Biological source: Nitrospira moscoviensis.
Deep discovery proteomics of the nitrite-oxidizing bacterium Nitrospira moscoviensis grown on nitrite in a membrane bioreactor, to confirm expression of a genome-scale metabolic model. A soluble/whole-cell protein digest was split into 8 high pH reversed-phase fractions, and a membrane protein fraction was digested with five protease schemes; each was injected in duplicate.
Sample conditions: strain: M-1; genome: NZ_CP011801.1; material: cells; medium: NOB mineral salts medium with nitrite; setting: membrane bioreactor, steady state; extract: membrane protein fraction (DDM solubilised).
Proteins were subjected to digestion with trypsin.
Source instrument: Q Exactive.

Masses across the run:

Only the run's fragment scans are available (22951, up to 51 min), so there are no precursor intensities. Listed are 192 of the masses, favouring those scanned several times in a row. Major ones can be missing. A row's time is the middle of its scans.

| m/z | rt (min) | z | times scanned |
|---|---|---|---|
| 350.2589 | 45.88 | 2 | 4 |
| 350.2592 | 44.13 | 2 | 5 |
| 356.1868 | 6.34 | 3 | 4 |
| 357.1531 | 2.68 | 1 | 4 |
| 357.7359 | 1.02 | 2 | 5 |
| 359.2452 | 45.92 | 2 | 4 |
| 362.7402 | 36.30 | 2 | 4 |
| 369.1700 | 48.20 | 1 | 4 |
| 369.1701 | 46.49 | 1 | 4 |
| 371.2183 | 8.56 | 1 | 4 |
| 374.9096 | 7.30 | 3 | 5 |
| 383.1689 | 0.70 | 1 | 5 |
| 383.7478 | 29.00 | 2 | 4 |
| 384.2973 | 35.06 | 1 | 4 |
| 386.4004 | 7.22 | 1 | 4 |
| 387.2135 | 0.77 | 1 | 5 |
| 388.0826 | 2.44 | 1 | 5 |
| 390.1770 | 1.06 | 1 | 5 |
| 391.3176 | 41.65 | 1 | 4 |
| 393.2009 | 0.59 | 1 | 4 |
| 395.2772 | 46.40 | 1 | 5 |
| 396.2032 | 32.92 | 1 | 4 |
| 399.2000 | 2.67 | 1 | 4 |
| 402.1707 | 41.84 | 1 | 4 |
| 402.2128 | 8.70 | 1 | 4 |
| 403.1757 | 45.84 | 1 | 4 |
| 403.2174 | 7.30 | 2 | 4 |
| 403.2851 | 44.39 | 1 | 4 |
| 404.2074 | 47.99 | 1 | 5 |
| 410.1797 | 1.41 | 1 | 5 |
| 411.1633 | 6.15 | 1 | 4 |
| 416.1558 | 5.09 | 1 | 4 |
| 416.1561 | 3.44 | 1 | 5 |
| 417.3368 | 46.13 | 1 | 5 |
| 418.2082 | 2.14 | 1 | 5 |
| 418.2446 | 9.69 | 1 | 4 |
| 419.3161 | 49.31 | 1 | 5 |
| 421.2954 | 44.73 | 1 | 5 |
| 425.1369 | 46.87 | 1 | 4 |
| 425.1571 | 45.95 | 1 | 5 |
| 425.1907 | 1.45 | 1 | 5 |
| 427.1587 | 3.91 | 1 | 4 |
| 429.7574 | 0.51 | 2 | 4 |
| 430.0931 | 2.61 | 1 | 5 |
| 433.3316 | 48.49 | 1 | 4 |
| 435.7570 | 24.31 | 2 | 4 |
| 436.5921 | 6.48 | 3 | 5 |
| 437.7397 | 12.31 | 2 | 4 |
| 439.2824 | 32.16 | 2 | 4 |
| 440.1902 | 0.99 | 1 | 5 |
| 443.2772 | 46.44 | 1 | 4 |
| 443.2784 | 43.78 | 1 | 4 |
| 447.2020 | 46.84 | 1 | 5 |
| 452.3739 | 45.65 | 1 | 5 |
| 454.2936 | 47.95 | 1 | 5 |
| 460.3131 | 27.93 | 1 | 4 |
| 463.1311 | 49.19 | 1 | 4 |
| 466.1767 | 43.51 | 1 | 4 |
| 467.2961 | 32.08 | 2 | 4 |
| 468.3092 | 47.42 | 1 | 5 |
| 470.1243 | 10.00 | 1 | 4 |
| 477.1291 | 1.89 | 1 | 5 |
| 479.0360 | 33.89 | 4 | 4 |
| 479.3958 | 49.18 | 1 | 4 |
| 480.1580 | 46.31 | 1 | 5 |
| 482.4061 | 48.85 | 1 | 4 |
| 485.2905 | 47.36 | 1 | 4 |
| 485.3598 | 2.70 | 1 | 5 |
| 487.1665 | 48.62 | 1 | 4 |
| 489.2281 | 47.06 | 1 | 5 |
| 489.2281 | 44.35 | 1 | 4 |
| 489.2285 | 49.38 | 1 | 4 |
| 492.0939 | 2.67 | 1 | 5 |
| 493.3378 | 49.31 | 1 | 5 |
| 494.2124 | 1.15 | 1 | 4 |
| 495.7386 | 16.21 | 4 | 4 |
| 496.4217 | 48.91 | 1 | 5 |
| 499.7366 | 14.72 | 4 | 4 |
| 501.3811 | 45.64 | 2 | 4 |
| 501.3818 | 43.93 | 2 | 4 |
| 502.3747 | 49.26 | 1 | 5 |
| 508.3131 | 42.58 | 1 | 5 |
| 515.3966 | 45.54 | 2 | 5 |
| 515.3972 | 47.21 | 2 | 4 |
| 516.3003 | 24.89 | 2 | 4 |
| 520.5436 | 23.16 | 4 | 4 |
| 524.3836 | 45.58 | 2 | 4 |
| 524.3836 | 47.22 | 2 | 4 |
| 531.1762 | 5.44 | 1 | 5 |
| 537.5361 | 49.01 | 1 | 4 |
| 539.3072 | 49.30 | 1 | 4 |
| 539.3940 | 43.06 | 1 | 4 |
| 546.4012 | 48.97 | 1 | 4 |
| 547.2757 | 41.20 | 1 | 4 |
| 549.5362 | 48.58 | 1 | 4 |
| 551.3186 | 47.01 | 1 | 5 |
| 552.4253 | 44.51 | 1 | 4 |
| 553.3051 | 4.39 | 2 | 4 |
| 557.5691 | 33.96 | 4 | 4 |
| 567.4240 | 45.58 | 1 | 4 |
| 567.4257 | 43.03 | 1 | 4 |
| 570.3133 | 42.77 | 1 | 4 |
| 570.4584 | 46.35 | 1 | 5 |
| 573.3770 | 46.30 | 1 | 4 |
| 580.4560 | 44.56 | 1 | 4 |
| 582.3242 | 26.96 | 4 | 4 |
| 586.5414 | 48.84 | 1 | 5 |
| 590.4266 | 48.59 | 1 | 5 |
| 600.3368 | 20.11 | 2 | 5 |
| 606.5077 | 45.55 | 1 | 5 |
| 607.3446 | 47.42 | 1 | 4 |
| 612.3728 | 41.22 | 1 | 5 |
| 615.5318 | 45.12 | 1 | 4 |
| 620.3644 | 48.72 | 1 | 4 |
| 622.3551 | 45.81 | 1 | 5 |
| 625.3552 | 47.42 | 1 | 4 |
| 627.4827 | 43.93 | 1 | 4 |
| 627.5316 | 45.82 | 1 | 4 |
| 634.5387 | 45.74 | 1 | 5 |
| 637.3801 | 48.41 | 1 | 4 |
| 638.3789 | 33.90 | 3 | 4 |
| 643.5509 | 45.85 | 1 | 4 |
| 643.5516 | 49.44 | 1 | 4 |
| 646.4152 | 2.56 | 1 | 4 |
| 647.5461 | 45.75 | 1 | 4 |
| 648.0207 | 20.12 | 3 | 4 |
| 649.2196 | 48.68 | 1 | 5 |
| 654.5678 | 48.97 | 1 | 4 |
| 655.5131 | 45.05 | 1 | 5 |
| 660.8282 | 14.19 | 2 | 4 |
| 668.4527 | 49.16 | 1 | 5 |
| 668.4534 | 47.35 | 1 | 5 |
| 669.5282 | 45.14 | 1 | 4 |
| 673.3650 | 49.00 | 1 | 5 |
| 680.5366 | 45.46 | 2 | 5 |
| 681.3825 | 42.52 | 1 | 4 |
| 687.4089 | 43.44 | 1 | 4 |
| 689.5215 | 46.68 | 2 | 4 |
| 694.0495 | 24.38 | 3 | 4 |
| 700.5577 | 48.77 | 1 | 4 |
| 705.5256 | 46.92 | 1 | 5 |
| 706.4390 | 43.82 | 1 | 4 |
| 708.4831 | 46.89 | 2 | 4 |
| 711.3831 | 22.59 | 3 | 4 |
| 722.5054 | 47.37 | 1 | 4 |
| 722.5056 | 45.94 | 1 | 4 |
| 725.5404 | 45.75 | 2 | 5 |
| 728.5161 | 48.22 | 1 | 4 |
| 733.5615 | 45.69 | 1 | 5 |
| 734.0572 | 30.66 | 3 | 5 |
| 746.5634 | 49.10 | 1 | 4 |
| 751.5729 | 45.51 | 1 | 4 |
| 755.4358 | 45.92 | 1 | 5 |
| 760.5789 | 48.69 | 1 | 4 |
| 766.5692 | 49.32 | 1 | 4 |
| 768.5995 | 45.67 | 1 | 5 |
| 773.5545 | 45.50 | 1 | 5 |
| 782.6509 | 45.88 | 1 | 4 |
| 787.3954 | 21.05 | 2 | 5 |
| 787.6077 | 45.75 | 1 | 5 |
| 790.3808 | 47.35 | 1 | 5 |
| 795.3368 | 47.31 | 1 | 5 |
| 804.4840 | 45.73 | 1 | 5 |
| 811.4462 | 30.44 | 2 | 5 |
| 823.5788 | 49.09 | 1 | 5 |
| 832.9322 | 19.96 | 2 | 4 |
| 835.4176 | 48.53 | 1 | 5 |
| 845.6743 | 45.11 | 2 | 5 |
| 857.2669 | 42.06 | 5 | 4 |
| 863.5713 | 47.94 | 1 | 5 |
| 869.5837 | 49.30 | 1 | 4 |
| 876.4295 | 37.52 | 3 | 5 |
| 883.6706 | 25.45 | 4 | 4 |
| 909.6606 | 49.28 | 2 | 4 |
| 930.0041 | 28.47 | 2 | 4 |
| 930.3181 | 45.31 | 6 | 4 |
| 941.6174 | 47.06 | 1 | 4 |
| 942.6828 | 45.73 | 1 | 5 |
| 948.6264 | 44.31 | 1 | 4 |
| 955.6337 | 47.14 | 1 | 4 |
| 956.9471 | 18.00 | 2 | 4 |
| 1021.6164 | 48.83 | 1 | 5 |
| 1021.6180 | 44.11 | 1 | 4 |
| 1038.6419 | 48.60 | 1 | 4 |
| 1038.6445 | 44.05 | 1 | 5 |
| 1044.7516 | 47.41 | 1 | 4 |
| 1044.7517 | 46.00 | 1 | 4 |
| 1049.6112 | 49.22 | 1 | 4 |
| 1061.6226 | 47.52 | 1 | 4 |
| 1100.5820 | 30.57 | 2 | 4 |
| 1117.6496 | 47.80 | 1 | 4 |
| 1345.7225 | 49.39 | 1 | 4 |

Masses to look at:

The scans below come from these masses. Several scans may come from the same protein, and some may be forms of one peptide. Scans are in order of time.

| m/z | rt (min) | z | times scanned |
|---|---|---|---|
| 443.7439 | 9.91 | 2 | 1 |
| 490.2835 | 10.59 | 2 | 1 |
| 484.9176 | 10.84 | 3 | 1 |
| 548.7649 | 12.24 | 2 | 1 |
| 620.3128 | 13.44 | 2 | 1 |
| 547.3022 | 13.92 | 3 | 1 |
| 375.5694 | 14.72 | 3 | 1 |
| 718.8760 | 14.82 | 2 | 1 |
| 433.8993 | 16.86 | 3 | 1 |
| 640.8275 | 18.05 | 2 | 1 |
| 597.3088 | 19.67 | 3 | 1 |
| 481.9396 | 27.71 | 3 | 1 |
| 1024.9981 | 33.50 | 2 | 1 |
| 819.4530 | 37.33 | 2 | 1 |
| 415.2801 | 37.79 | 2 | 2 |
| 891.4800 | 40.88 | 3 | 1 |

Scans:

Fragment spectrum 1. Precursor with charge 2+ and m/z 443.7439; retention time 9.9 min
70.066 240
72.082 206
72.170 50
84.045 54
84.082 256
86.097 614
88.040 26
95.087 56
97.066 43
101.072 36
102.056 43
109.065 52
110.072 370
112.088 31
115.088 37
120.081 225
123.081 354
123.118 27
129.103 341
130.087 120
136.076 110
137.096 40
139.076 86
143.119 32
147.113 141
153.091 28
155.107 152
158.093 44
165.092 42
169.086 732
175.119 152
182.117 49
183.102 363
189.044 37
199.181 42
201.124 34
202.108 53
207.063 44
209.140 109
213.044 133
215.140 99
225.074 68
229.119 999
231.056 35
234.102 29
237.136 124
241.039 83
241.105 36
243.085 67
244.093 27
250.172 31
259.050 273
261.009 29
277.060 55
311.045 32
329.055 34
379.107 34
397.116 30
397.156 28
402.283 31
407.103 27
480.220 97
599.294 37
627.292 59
Rank 1: HVENFIK
Est. probability: 0.90
Peak annotations:
  86.10 Imm-L/I
  110.07 Imm-H
  129.10 y1-H2O
  84.08 Imm-K-NH3
  120.08 Imm-F
  72.08 Imm-V
  147.11 y1
  237.14 b2
  130.09 y1-NH3
  209.14 a2
  480.22 b4
  627.29 b5
  84.05 Imm-E-H2O
  102.06 Imm-E
  599.29 a5

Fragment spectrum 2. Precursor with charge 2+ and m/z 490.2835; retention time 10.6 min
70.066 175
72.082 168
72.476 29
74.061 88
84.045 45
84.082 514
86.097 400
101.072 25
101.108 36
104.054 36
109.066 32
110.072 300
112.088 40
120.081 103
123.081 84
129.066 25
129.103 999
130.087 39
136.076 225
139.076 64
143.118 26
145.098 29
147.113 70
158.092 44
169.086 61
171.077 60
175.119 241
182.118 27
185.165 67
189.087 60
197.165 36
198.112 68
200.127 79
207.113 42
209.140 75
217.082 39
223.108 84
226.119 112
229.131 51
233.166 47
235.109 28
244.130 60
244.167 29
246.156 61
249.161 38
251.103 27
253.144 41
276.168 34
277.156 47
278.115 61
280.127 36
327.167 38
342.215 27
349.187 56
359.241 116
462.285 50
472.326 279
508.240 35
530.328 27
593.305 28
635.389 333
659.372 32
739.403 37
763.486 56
Rank 1: TDKYIIAR
Est. probability: 0.99
Peak annotations:
  84.08 Imm-K-NH3
  86.10 Imm-L/I
  635.39 y5
  472.33 y4
  175.12 y1
  136.08 Imm-Y
  359.24 y3
  74.06 a1
  246.16 y2
  189.09 a2
  763.49 y6
  229.13 y2-NH3
  158.09 y1-NH3
  112.09 Imm-R-NH3
  217.08 b2
  327.17 b3-H2O
  101.11 Imm-K
  508.24 b4
  342.22 y3-NH3

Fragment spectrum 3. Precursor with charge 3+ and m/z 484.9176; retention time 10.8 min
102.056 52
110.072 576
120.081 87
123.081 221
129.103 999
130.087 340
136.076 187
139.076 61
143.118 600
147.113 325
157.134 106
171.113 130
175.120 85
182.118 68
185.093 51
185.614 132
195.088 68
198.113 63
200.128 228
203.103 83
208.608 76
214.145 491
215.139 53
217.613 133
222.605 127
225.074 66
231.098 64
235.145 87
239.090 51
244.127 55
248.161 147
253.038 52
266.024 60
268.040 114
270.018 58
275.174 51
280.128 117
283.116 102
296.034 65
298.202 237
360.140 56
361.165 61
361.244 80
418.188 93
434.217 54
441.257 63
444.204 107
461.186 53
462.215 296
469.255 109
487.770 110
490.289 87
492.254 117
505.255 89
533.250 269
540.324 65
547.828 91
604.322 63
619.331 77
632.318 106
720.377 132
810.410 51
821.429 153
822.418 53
Rank 1: RGM(+15.99)TAVTTEELTK
Est. probability: 0.99
Peak annotations:
  129.10 y1-H2O
  130.09 y1-NH3
  147.11 y1
  462.22 b4
  533.25 b5
  821.43 y7
  248.16 y2
  720.38 y6
  222.61 b4-H2O^2+
  469.26 b5-CH4SO
  444.20 b4-H2O
  632.32 b6
  505.26 a5
  490.29 y4
  361.24 y3
  619.33 y5
  604.32 a6
  361.17 b3
  360.14 internal TEE
  434.22 a4
  461.19 internal TTEE
  102.06 Imm-E

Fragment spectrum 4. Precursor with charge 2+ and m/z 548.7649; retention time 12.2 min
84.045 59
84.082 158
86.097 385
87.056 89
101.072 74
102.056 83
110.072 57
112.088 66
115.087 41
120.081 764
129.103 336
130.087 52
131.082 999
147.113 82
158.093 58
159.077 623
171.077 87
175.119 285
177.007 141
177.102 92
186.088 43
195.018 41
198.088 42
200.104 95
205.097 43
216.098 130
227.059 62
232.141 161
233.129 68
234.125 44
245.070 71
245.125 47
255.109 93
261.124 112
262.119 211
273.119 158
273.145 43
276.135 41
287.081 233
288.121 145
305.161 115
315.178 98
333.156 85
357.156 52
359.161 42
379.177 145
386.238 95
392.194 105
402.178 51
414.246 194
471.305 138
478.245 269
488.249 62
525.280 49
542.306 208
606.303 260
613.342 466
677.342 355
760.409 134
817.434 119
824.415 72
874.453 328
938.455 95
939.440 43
Rank 1: SAGGFAQVM(+15.99)GR
Est. probability: 0.99
Peak annotations:
  131.08 a2
  120.08 Imm-F
  159.08 b2
  613.34 y6-CH4SO
  677.34 y6
  874.45 y9-CH4SO
  175.12 y1
  478.25 y4
  606.30 y5
  262.12 internal GGF
  542.31 y5-CH4SO
  414.25 y4-CH4SO
  232.14 y2
  273.12 b4
  379.18 y3
  760.41 y7-CH4SO
  216.10 b3
  817.43 y8-CH4SO
  315.18 y3-CH4SO
  200.10 internal AQ
  938.46 y9
  255.11 b4-H2O
  177.10 internal GF-CO
  333.16 internal AGGF
  101.07 Imm-Q
  824.42 y7
  112.09 Imm-R-NH3
  84.05 Imm-Q-NH3
  158.09 y1-NH3
  402.18 b5-H2O
  245.13 a4
  186.09 internal AGG
  205.10 internal GF
  198.09 b3-H2O
  276.14 internal GFA

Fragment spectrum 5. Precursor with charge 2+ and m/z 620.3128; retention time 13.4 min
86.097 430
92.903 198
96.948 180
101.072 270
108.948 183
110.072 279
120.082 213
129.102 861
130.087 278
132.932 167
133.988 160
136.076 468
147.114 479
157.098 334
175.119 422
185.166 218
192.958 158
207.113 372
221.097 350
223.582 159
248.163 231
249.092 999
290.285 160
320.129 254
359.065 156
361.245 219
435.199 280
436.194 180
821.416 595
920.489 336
Against scan 3, this peptide measures about 213.12 Da lighter. Recurring here: that scan's y1, y2, y3 and y7. Shifted by that mass: scan 3's b4 to 249.09 (b2 here), b5 to 320.13 (b3 here).
Rank 1: M(+15.99)TAVTTEELTK
Est. probability: 0.99
Peak annotations:
  249.09 b2
  129.10 y1-H2O
  821.42 y7
  147.11 y1
  86.10 Imm-L/I
  221.10 a2
  920.49 y8
  130.09 y1-NH3
  320.13 b3
  248.16 y2
  361.25 y3

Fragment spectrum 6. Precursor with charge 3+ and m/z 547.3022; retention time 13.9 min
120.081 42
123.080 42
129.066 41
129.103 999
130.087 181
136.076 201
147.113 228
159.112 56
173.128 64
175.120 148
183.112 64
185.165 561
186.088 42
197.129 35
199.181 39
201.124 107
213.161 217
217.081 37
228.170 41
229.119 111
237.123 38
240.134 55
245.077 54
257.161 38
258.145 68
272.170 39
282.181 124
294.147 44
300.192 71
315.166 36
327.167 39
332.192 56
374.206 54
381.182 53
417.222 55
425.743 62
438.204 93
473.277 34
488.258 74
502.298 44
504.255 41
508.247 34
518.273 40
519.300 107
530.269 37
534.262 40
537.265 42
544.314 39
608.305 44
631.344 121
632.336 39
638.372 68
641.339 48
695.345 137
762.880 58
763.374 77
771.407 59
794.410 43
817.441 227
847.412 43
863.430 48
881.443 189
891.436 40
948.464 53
Rank 1: VKITLHTAEGDQTVK
Est. probability: 0.80
Peak annotations:
  129.10 y1-H2O
  147.11 y1
  130.09 y1-NH3
  948.46 y9
  847.41 y8
  228.17 b2
  534.26 y10-H2O^2+
  315.17 y6-H2O^2+

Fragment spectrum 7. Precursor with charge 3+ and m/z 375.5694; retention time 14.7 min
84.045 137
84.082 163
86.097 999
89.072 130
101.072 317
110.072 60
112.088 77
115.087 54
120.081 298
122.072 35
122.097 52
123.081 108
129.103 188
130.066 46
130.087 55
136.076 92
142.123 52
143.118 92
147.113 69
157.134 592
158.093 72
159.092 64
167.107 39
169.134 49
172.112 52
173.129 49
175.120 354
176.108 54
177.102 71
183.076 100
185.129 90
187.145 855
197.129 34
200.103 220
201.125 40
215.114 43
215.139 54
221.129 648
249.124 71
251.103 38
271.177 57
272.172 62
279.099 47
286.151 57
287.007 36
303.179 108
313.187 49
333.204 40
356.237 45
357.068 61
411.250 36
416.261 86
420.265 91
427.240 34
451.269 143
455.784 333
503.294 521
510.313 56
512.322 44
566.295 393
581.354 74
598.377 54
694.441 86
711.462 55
Rank 1: TLAQLAVRPR
Est. probability: 0.99
Peak annotations:
  86.10 Imm-L/I
  187.15 a2
  175.12 y1
  455.78 y8^2+
  101.07 Imm-Q
  84.05 Imm-Q-NH3
  420.27 y7^2+
  694.44 y6-NH3
  112.09 Imm-R-NH3
  581.35 y5-NH3
  158.09 y1-NH3
  272.17 y2
  510.31 y4-NH3
  711.46 y6
  598.38 y5
  215.14 b2
  313.19 internal LAQ
  356.24 y6^2+
  512.32 y9^2+
  411.25 y3-NH3
  197.13 b2-H2O

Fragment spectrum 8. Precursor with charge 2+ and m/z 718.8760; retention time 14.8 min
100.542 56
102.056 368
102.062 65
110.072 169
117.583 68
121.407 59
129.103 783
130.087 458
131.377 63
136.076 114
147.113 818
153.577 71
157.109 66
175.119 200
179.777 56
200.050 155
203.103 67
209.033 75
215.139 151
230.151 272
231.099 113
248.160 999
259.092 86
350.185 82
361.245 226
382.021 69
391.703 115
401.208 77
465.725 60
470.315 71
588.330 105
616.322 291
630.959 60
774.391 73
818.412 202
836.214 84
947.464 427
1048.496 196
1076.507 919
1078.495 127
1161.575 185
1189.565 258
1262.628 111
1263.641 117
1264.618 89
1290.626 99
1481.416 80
Compared with scan 3, the neutral mass is about 15.99 Da lighter. Shared peaks include scan 3's y1, y2 and y3. Shifted by that mass: scan 3's b6 to 616.32.
Rank 1: RGMTAVTTEELTK
Est. probability: 0.99
Peak annotations:
  248.16 y2
  1076.51 b10
  147.11 y1
  129.10 y1-H2O
  130.09 y1-NH3
  947.46 b9
  102.06 Imm-E
  616.32 b6
  230.15 y2-H2O
  361.25 y3
  818.41 b8
  215.14 internal LT
  1263.64 y12-H2O isotope
  231.10 internal TE
  1262.63 y12-H2O
  588.33 a6
  1290.63 b12
  259.09 internal EE
  350.19 b7-H2O^2+
  203.10 internal TT
  465.73 b9-NH3^2+

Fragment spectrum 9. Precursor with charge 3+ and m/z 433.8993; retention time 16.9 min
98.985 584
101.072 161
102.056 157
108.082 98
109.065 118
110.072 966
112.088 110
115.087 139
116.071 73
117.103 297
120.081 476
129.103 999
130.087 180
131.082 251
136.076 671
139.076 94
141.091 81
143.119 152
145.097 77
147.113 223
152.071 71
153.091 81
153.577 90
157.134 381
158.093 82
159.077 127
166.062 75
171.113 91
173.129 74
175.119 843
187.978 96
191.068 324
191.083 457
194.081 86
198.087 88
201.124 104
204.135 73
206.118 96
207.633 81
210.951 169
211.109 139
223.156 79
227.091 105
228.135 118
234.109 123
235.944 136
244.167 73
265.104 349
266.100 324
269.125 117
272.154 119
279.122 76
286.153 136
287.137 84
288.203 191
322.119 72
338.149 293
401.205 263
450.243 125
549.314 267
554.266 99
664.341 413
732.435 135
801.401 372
Rank 1: VQSAIHDVFQR
Est. probability: 0.99
Peak annotations:
  110.07 Imm-H
  175.12 y1
  120.08 Imm-F
  664.34 y5
  801.40 y6
  549.31 y4
  401.21 y6^2+
  101.07 Imm-Q
  211.11 b2-NH3
  286.15 y2-NH3
  450.24 y3
  228.14 b2
  269.13 internal QSA-H2O
  112.09 Imm-R-NH3
  287.14 internal QSA
  158.09 y1-NH3

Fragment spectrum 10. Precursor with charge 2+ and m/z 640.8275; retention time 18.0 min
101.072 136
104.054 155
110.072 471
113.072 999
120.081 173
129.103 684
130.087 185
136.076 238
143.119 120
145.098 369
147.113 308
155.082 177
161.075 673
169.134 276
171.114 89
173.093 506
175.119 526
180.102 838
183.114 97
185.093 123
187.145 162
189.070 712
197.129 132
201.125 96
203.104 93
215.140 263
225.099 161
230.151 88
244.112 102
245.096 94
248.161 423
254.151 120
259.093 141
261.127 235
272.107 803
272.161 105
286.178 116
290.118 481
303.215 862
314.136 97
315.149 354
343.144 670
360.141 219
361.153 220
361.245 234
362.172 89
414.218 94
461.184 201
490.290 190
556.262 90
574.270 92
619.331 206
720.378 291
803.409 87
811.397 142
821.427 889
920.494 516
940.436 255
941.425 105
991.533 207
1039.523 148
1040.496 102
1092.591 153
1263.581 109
Against scan 8, the neutral mass is about 156.10 Da lighter. Shared peaks include scan 8's y1, y2 and y3.
Rank 1: GMTAVTTEELTK
Est. probability: 0.99
Peak annotations:
  821.43 y7
  272.11 b3-H2O
  189.07 b2
  129.10 y1-H2O
  161.08 a2
  343.14 b4-H2O
  920.49 y8
  173.09 internal TA
  290.12 b3
  248.16 y2
  145.10 internal TA-CO
  147.11 y1
  720.38 y6
  215.14 internal LT
  361.25 y3
  361.15 b4
  360.14 internal TEE
  991.53 y9
  619.33 y5
  490.29 y4
  130.09 y1-NH3
  155.08 internal TA-H2O
  187.15 internal LT-CO
  104.05 Imm-M
  259.09 internal EE
  197.13 internal LT-H2O
  185.09 internal TT-H2O
  143.12 internal AV-CO
  254.15 internal TAV-H2O
  272.16 internal TAV
  183.11 internal VT-H2O
  201.13 internal VT
  203.10 internal TT
  171.11 internal AV
  230.15 y2-H2O
  803.41 y7-H2O

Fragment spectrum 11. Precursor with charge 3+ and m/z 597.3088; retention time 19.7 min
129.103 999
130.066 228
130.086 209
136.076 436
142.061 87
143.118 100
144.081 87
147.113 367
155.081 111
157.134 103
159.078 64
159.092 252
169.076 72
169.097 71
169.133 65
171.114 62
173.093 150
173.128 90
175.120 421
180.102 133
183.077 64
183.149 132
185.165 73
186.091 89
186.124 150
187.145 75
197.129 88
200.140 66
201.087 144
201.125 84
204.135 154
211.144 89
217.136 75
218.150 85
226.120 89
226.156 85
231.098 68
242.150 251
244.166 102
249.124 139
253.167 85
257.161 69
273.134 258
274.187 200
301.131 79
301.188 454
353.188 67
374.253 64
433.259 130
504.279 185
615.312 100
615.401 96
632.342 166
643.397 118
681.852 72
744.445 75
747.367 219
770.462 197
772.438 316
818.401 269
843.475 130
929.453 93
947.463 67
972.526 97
Rank 1: IRYPIEAEADQTEVR
Est. probability: 0.99
Peak annotations:
  136.08 Imm-Y
  175.12 y1
  772.44 b6
  818.40 y7
  747.37 y6
  274.19 y2
  504.28 y4
  632.34 y5
  843.48 b7
  433.26 b3
  643.40 b5
  615.31 y5-NH3
  972.53 b8
  615.40 a5
  253.17 b2-NH3
  744.45 a6
  257.16 y2-NH3

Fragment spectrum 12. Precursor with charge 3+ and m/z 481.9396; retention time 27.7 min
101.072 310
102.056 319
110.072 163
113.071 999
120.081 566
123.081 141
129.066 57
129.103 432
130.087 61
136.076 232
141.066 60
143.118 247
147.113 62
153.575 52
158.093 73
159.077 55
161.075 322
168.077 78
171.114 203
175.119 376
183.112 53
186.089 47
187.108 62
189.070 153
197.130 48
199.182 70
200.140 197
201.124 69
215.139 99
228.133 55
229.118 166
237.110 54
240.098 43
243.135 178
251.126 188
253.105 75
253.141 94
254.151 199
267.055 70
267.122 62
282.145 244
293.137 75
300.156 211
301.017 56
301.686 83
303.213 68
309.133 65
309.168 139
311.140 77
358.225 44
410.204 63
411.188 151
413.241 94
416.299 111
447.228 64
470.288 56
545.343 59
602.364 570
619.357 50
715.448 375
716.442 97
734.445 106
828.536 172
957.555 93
Rank 1: GMQGLELLGEIKR
Est. probability: 0.99
Peak annotations:
  602.36 y5
  175.12 y1
  715.45 y6
  161.08 a2
  102.06 Imm-E
  101.07 Imm-Q
  282.15 internal GLE-H2O
  300.16 internal GLE
  200.14 y3-NH3^2+
  828.54 y7
  189.07 b2
  416.30 y3
  413.24 internal GLEL
  301.69 y5^2+
  158.09 y1-NH3
  303.21 y2
  545.34 y4
  470.29 y8-H2O^2+
  358.23 y6^2+

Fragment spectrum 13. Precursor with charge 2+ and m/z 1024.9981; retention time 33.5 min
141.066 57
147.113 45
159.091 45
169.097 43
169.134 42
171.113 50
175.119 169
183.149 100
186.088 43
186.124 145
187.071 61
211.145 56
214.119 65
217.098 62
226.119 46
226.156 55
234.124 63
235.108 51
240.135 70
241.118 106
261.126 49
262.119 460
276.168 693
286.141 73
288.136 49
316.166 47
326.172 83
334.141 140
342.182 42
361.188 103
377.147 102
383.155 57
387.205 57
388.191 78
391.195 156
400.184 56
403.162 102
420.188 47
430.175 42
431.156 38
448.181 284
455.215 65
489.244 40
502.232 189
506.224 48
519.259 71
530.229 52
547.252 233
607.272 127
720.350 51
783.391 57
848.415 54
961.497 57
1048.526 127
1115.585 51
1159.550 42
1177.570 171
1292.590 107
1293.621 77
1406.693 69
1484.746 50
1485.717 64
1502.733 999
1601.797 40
Rank 1: ADFNVPLDESLQITDDTR
Est. probability: 0.99
Peak annotations:
  1502.73 y13
  276.17 y2
  262.12 internal FN
  448.18 b4
  547.25 b5
  1177.57 y10
  175.12 y1
  391.20 y3
  186.12 internal NV-CO
  334.14 b3
  1048.53 y9
  607.27 y5
  1292.59 y11
  361.19 internal FNV
  377.15 internal DFN
  183.15 internal PL-CO
  326.17 internal PLD
  519.26 a5
  455.22 internal PLDE
  214.12 internal NV
  1485.72 y13-NH3
  234.12 internal FN-CO
  187.07 b2
  961.50 y8
  211.15 internal PL
  848.42 y7
  530.23 b5-NH3
  720.35 y6
  1484.75 y13-H2O
  506.22 y4
  420.19 a4
  430.18 b4-H2O
  1159.55 y10-H2O
  1601.80 y14
  431.16 b4-NH3

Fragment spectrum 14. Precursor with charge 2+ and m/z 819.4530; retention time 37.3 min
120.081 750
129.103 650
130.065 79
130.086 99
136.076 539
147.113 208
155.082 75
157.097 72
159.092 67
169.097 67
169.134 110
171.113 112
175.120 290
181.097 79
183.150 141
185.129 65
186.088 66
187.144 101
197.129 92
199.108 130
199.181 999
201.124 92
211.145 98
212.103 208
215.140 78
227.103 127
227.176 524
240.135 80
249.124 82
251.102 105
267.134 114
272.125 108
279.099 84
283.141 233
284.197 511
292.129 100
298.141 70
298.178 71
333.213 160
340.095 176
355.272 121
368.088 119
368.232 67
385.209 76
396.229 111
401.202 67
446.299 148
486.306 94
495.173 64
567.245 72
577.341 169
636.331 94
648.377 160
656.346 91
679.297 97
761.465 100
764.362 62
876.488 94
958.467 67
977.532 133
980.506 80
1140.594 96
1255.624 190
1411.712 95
Rank 1: LLGVDYTDIAMLSVK
Est. probability: 0.90
Peak annotations:
  199.18 a2
  129.10 y1-H2O
  136.08 Imm-Y
  227.18 b2
  284.20 b3
  147.11 y1
  1255.62 y11
  577.34 y5
  648.38 y6
  333.21 y3
  446.30 y4
  977.53 y9
  171.11 internal LG
  272.13 internal GVD
  251.10 internal DY-CO
  761.47 y7
  130.09 y1-NH3
  1140.59 y10
  1411.71 y13
  876.49 y8
  201.12 internal LS
  279.10 internal DY
  385.21 internal LGVD
  157.10 internal GV
  401.20 internal TDIA
  185.13 internal IA
  495.17 internal DYTD

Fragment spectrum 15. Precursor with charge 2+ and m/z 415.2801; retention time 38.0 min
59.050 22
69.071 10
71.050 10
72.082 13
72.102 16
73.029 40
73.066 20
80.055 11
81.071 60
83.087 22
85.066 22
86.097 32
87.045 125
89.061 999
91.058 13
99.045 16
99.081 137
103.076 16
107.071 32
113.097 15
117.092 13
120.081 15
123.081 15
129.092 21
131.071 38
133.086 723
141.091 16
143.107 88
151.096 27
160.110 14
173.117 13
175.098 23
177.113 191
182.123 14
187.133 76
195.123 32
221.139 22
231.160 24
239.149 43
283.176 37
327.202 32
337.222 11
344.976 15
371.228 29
Rank 1: no peptide assigned

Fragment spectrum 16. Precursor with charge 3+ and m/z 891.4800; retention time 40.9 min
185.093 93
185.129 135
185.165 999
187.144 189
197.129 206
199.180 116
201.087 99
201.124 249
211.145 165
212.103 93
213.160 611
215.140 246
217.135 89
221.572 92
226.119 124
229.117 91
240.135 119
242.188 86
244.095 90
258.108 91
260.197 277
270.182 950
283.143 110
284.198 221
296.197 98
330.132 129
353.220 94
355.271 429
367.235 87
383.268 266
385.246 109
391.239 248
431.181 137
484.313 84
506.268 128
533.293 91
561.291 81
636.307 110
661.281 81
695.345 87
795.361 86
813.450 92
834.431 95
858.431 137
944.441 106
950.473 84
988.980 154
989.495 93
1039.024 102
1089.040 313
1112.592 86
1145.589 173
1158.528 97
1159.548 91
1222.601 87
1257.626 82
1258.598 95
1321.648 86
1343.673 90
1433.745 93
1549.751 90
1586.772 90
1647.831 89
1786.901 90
Rank 1: LVGIITVDDVVDVIREEATEDMLK
Est. probability: 0.90
Peak annotations:
  185.17 a2
  270.18 b3
  213.16 b2
  355.27 a4
  1089.04 y19^2+
  260.20 y2
  383.27 b4
  201.12 internal TV
  391.24 y3
  215.14 internal IT
  284.20 internal GII
  197.13 internal IT-H2O
  187.14 internal IT-CO
  1145.59 y20^2+
  988.98 y17^2+
  431.18 internal TVDD
  330.13 internal VDD
  506.27 y4
  385.25 internal GIIT
  201.09 internal EA
  1433.75 y12
  1647.83 y14
  242.19 a3

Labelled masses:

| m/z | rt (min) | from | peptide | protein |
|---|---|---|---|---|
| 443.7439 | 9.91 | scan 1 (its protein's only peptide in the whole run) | HVENFIK | ppiA (rests on one peptide) |
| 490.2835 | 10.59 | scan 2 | TDKYIIAR | rplB |
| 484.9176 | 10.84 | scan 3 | RGM(+15.99)TAVTTEELTK | rplB |
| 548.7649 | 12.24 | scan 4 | SAGGFAQVM(+15.99)GR | rplB |
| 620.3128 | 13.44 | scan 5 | M(+15.99)TAVTTEELTK | rplB |
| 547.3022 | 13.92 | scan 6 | VKITLHTAEGDQTVK (uncertain) | DUF4340 domain-containing protein (A0A0K2G9H5), if the peptide is right |
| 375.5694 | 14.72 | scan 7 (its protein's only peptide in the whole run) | TLAQLAVRPR | Putative Glutathione-regulated potassium-efflux system (A0A0K2GJ47) (rests on one peptide) |
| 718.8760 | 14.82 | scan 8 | RGMTAVTTEELTK | rplB |
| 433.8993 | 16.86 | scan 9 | VQSAIHDVFQR | Uncharacterized protein (A0A0K2GEV9) |
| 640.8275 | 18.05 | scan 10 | GMTAVTTEELTK | rplB |
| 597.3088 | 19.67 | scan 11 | IRYPIEAEADQTEVR | DUF4340 domain-containing protein (A0A0K2G9H5) |
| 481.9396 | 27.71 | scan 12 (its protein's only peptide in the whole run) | GMQGLELLGEIKR | zraR (rests on one peptide) |
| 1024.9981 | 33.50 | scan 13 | ADFNVPLDESLQITDDTR | pgk |
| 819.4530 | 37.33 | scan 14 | LLGVDYTDIAMLSVK | DUF4340 domain-containing protein (A0A0K2G9H5) |
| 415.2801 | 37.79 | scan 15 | likely a PEG-type polymer or detergent, one of a series with steps of C2H4O | - |
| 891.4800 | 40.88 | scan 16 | LVGIITVDDVVDVIREEATEDMLK | mgtE |

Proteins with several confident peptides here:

- Scans 2, 3, 4, 5, 8 and 10: 5 peptides of Large ribosomal subunit protein uL2 (rplB, A0A0K2GAK5). These scans cover residues 14-26, 157-167 and 265-272 of its 280 residues.
- Scans 11 and 14: 2 peptides of DUF4340 domain-containing protein (NITMOv2_1172, A0A0K2G9H5). These scans cover residues 213-227 and 318-332 of its 457 residues. Scan 6 may belong here too.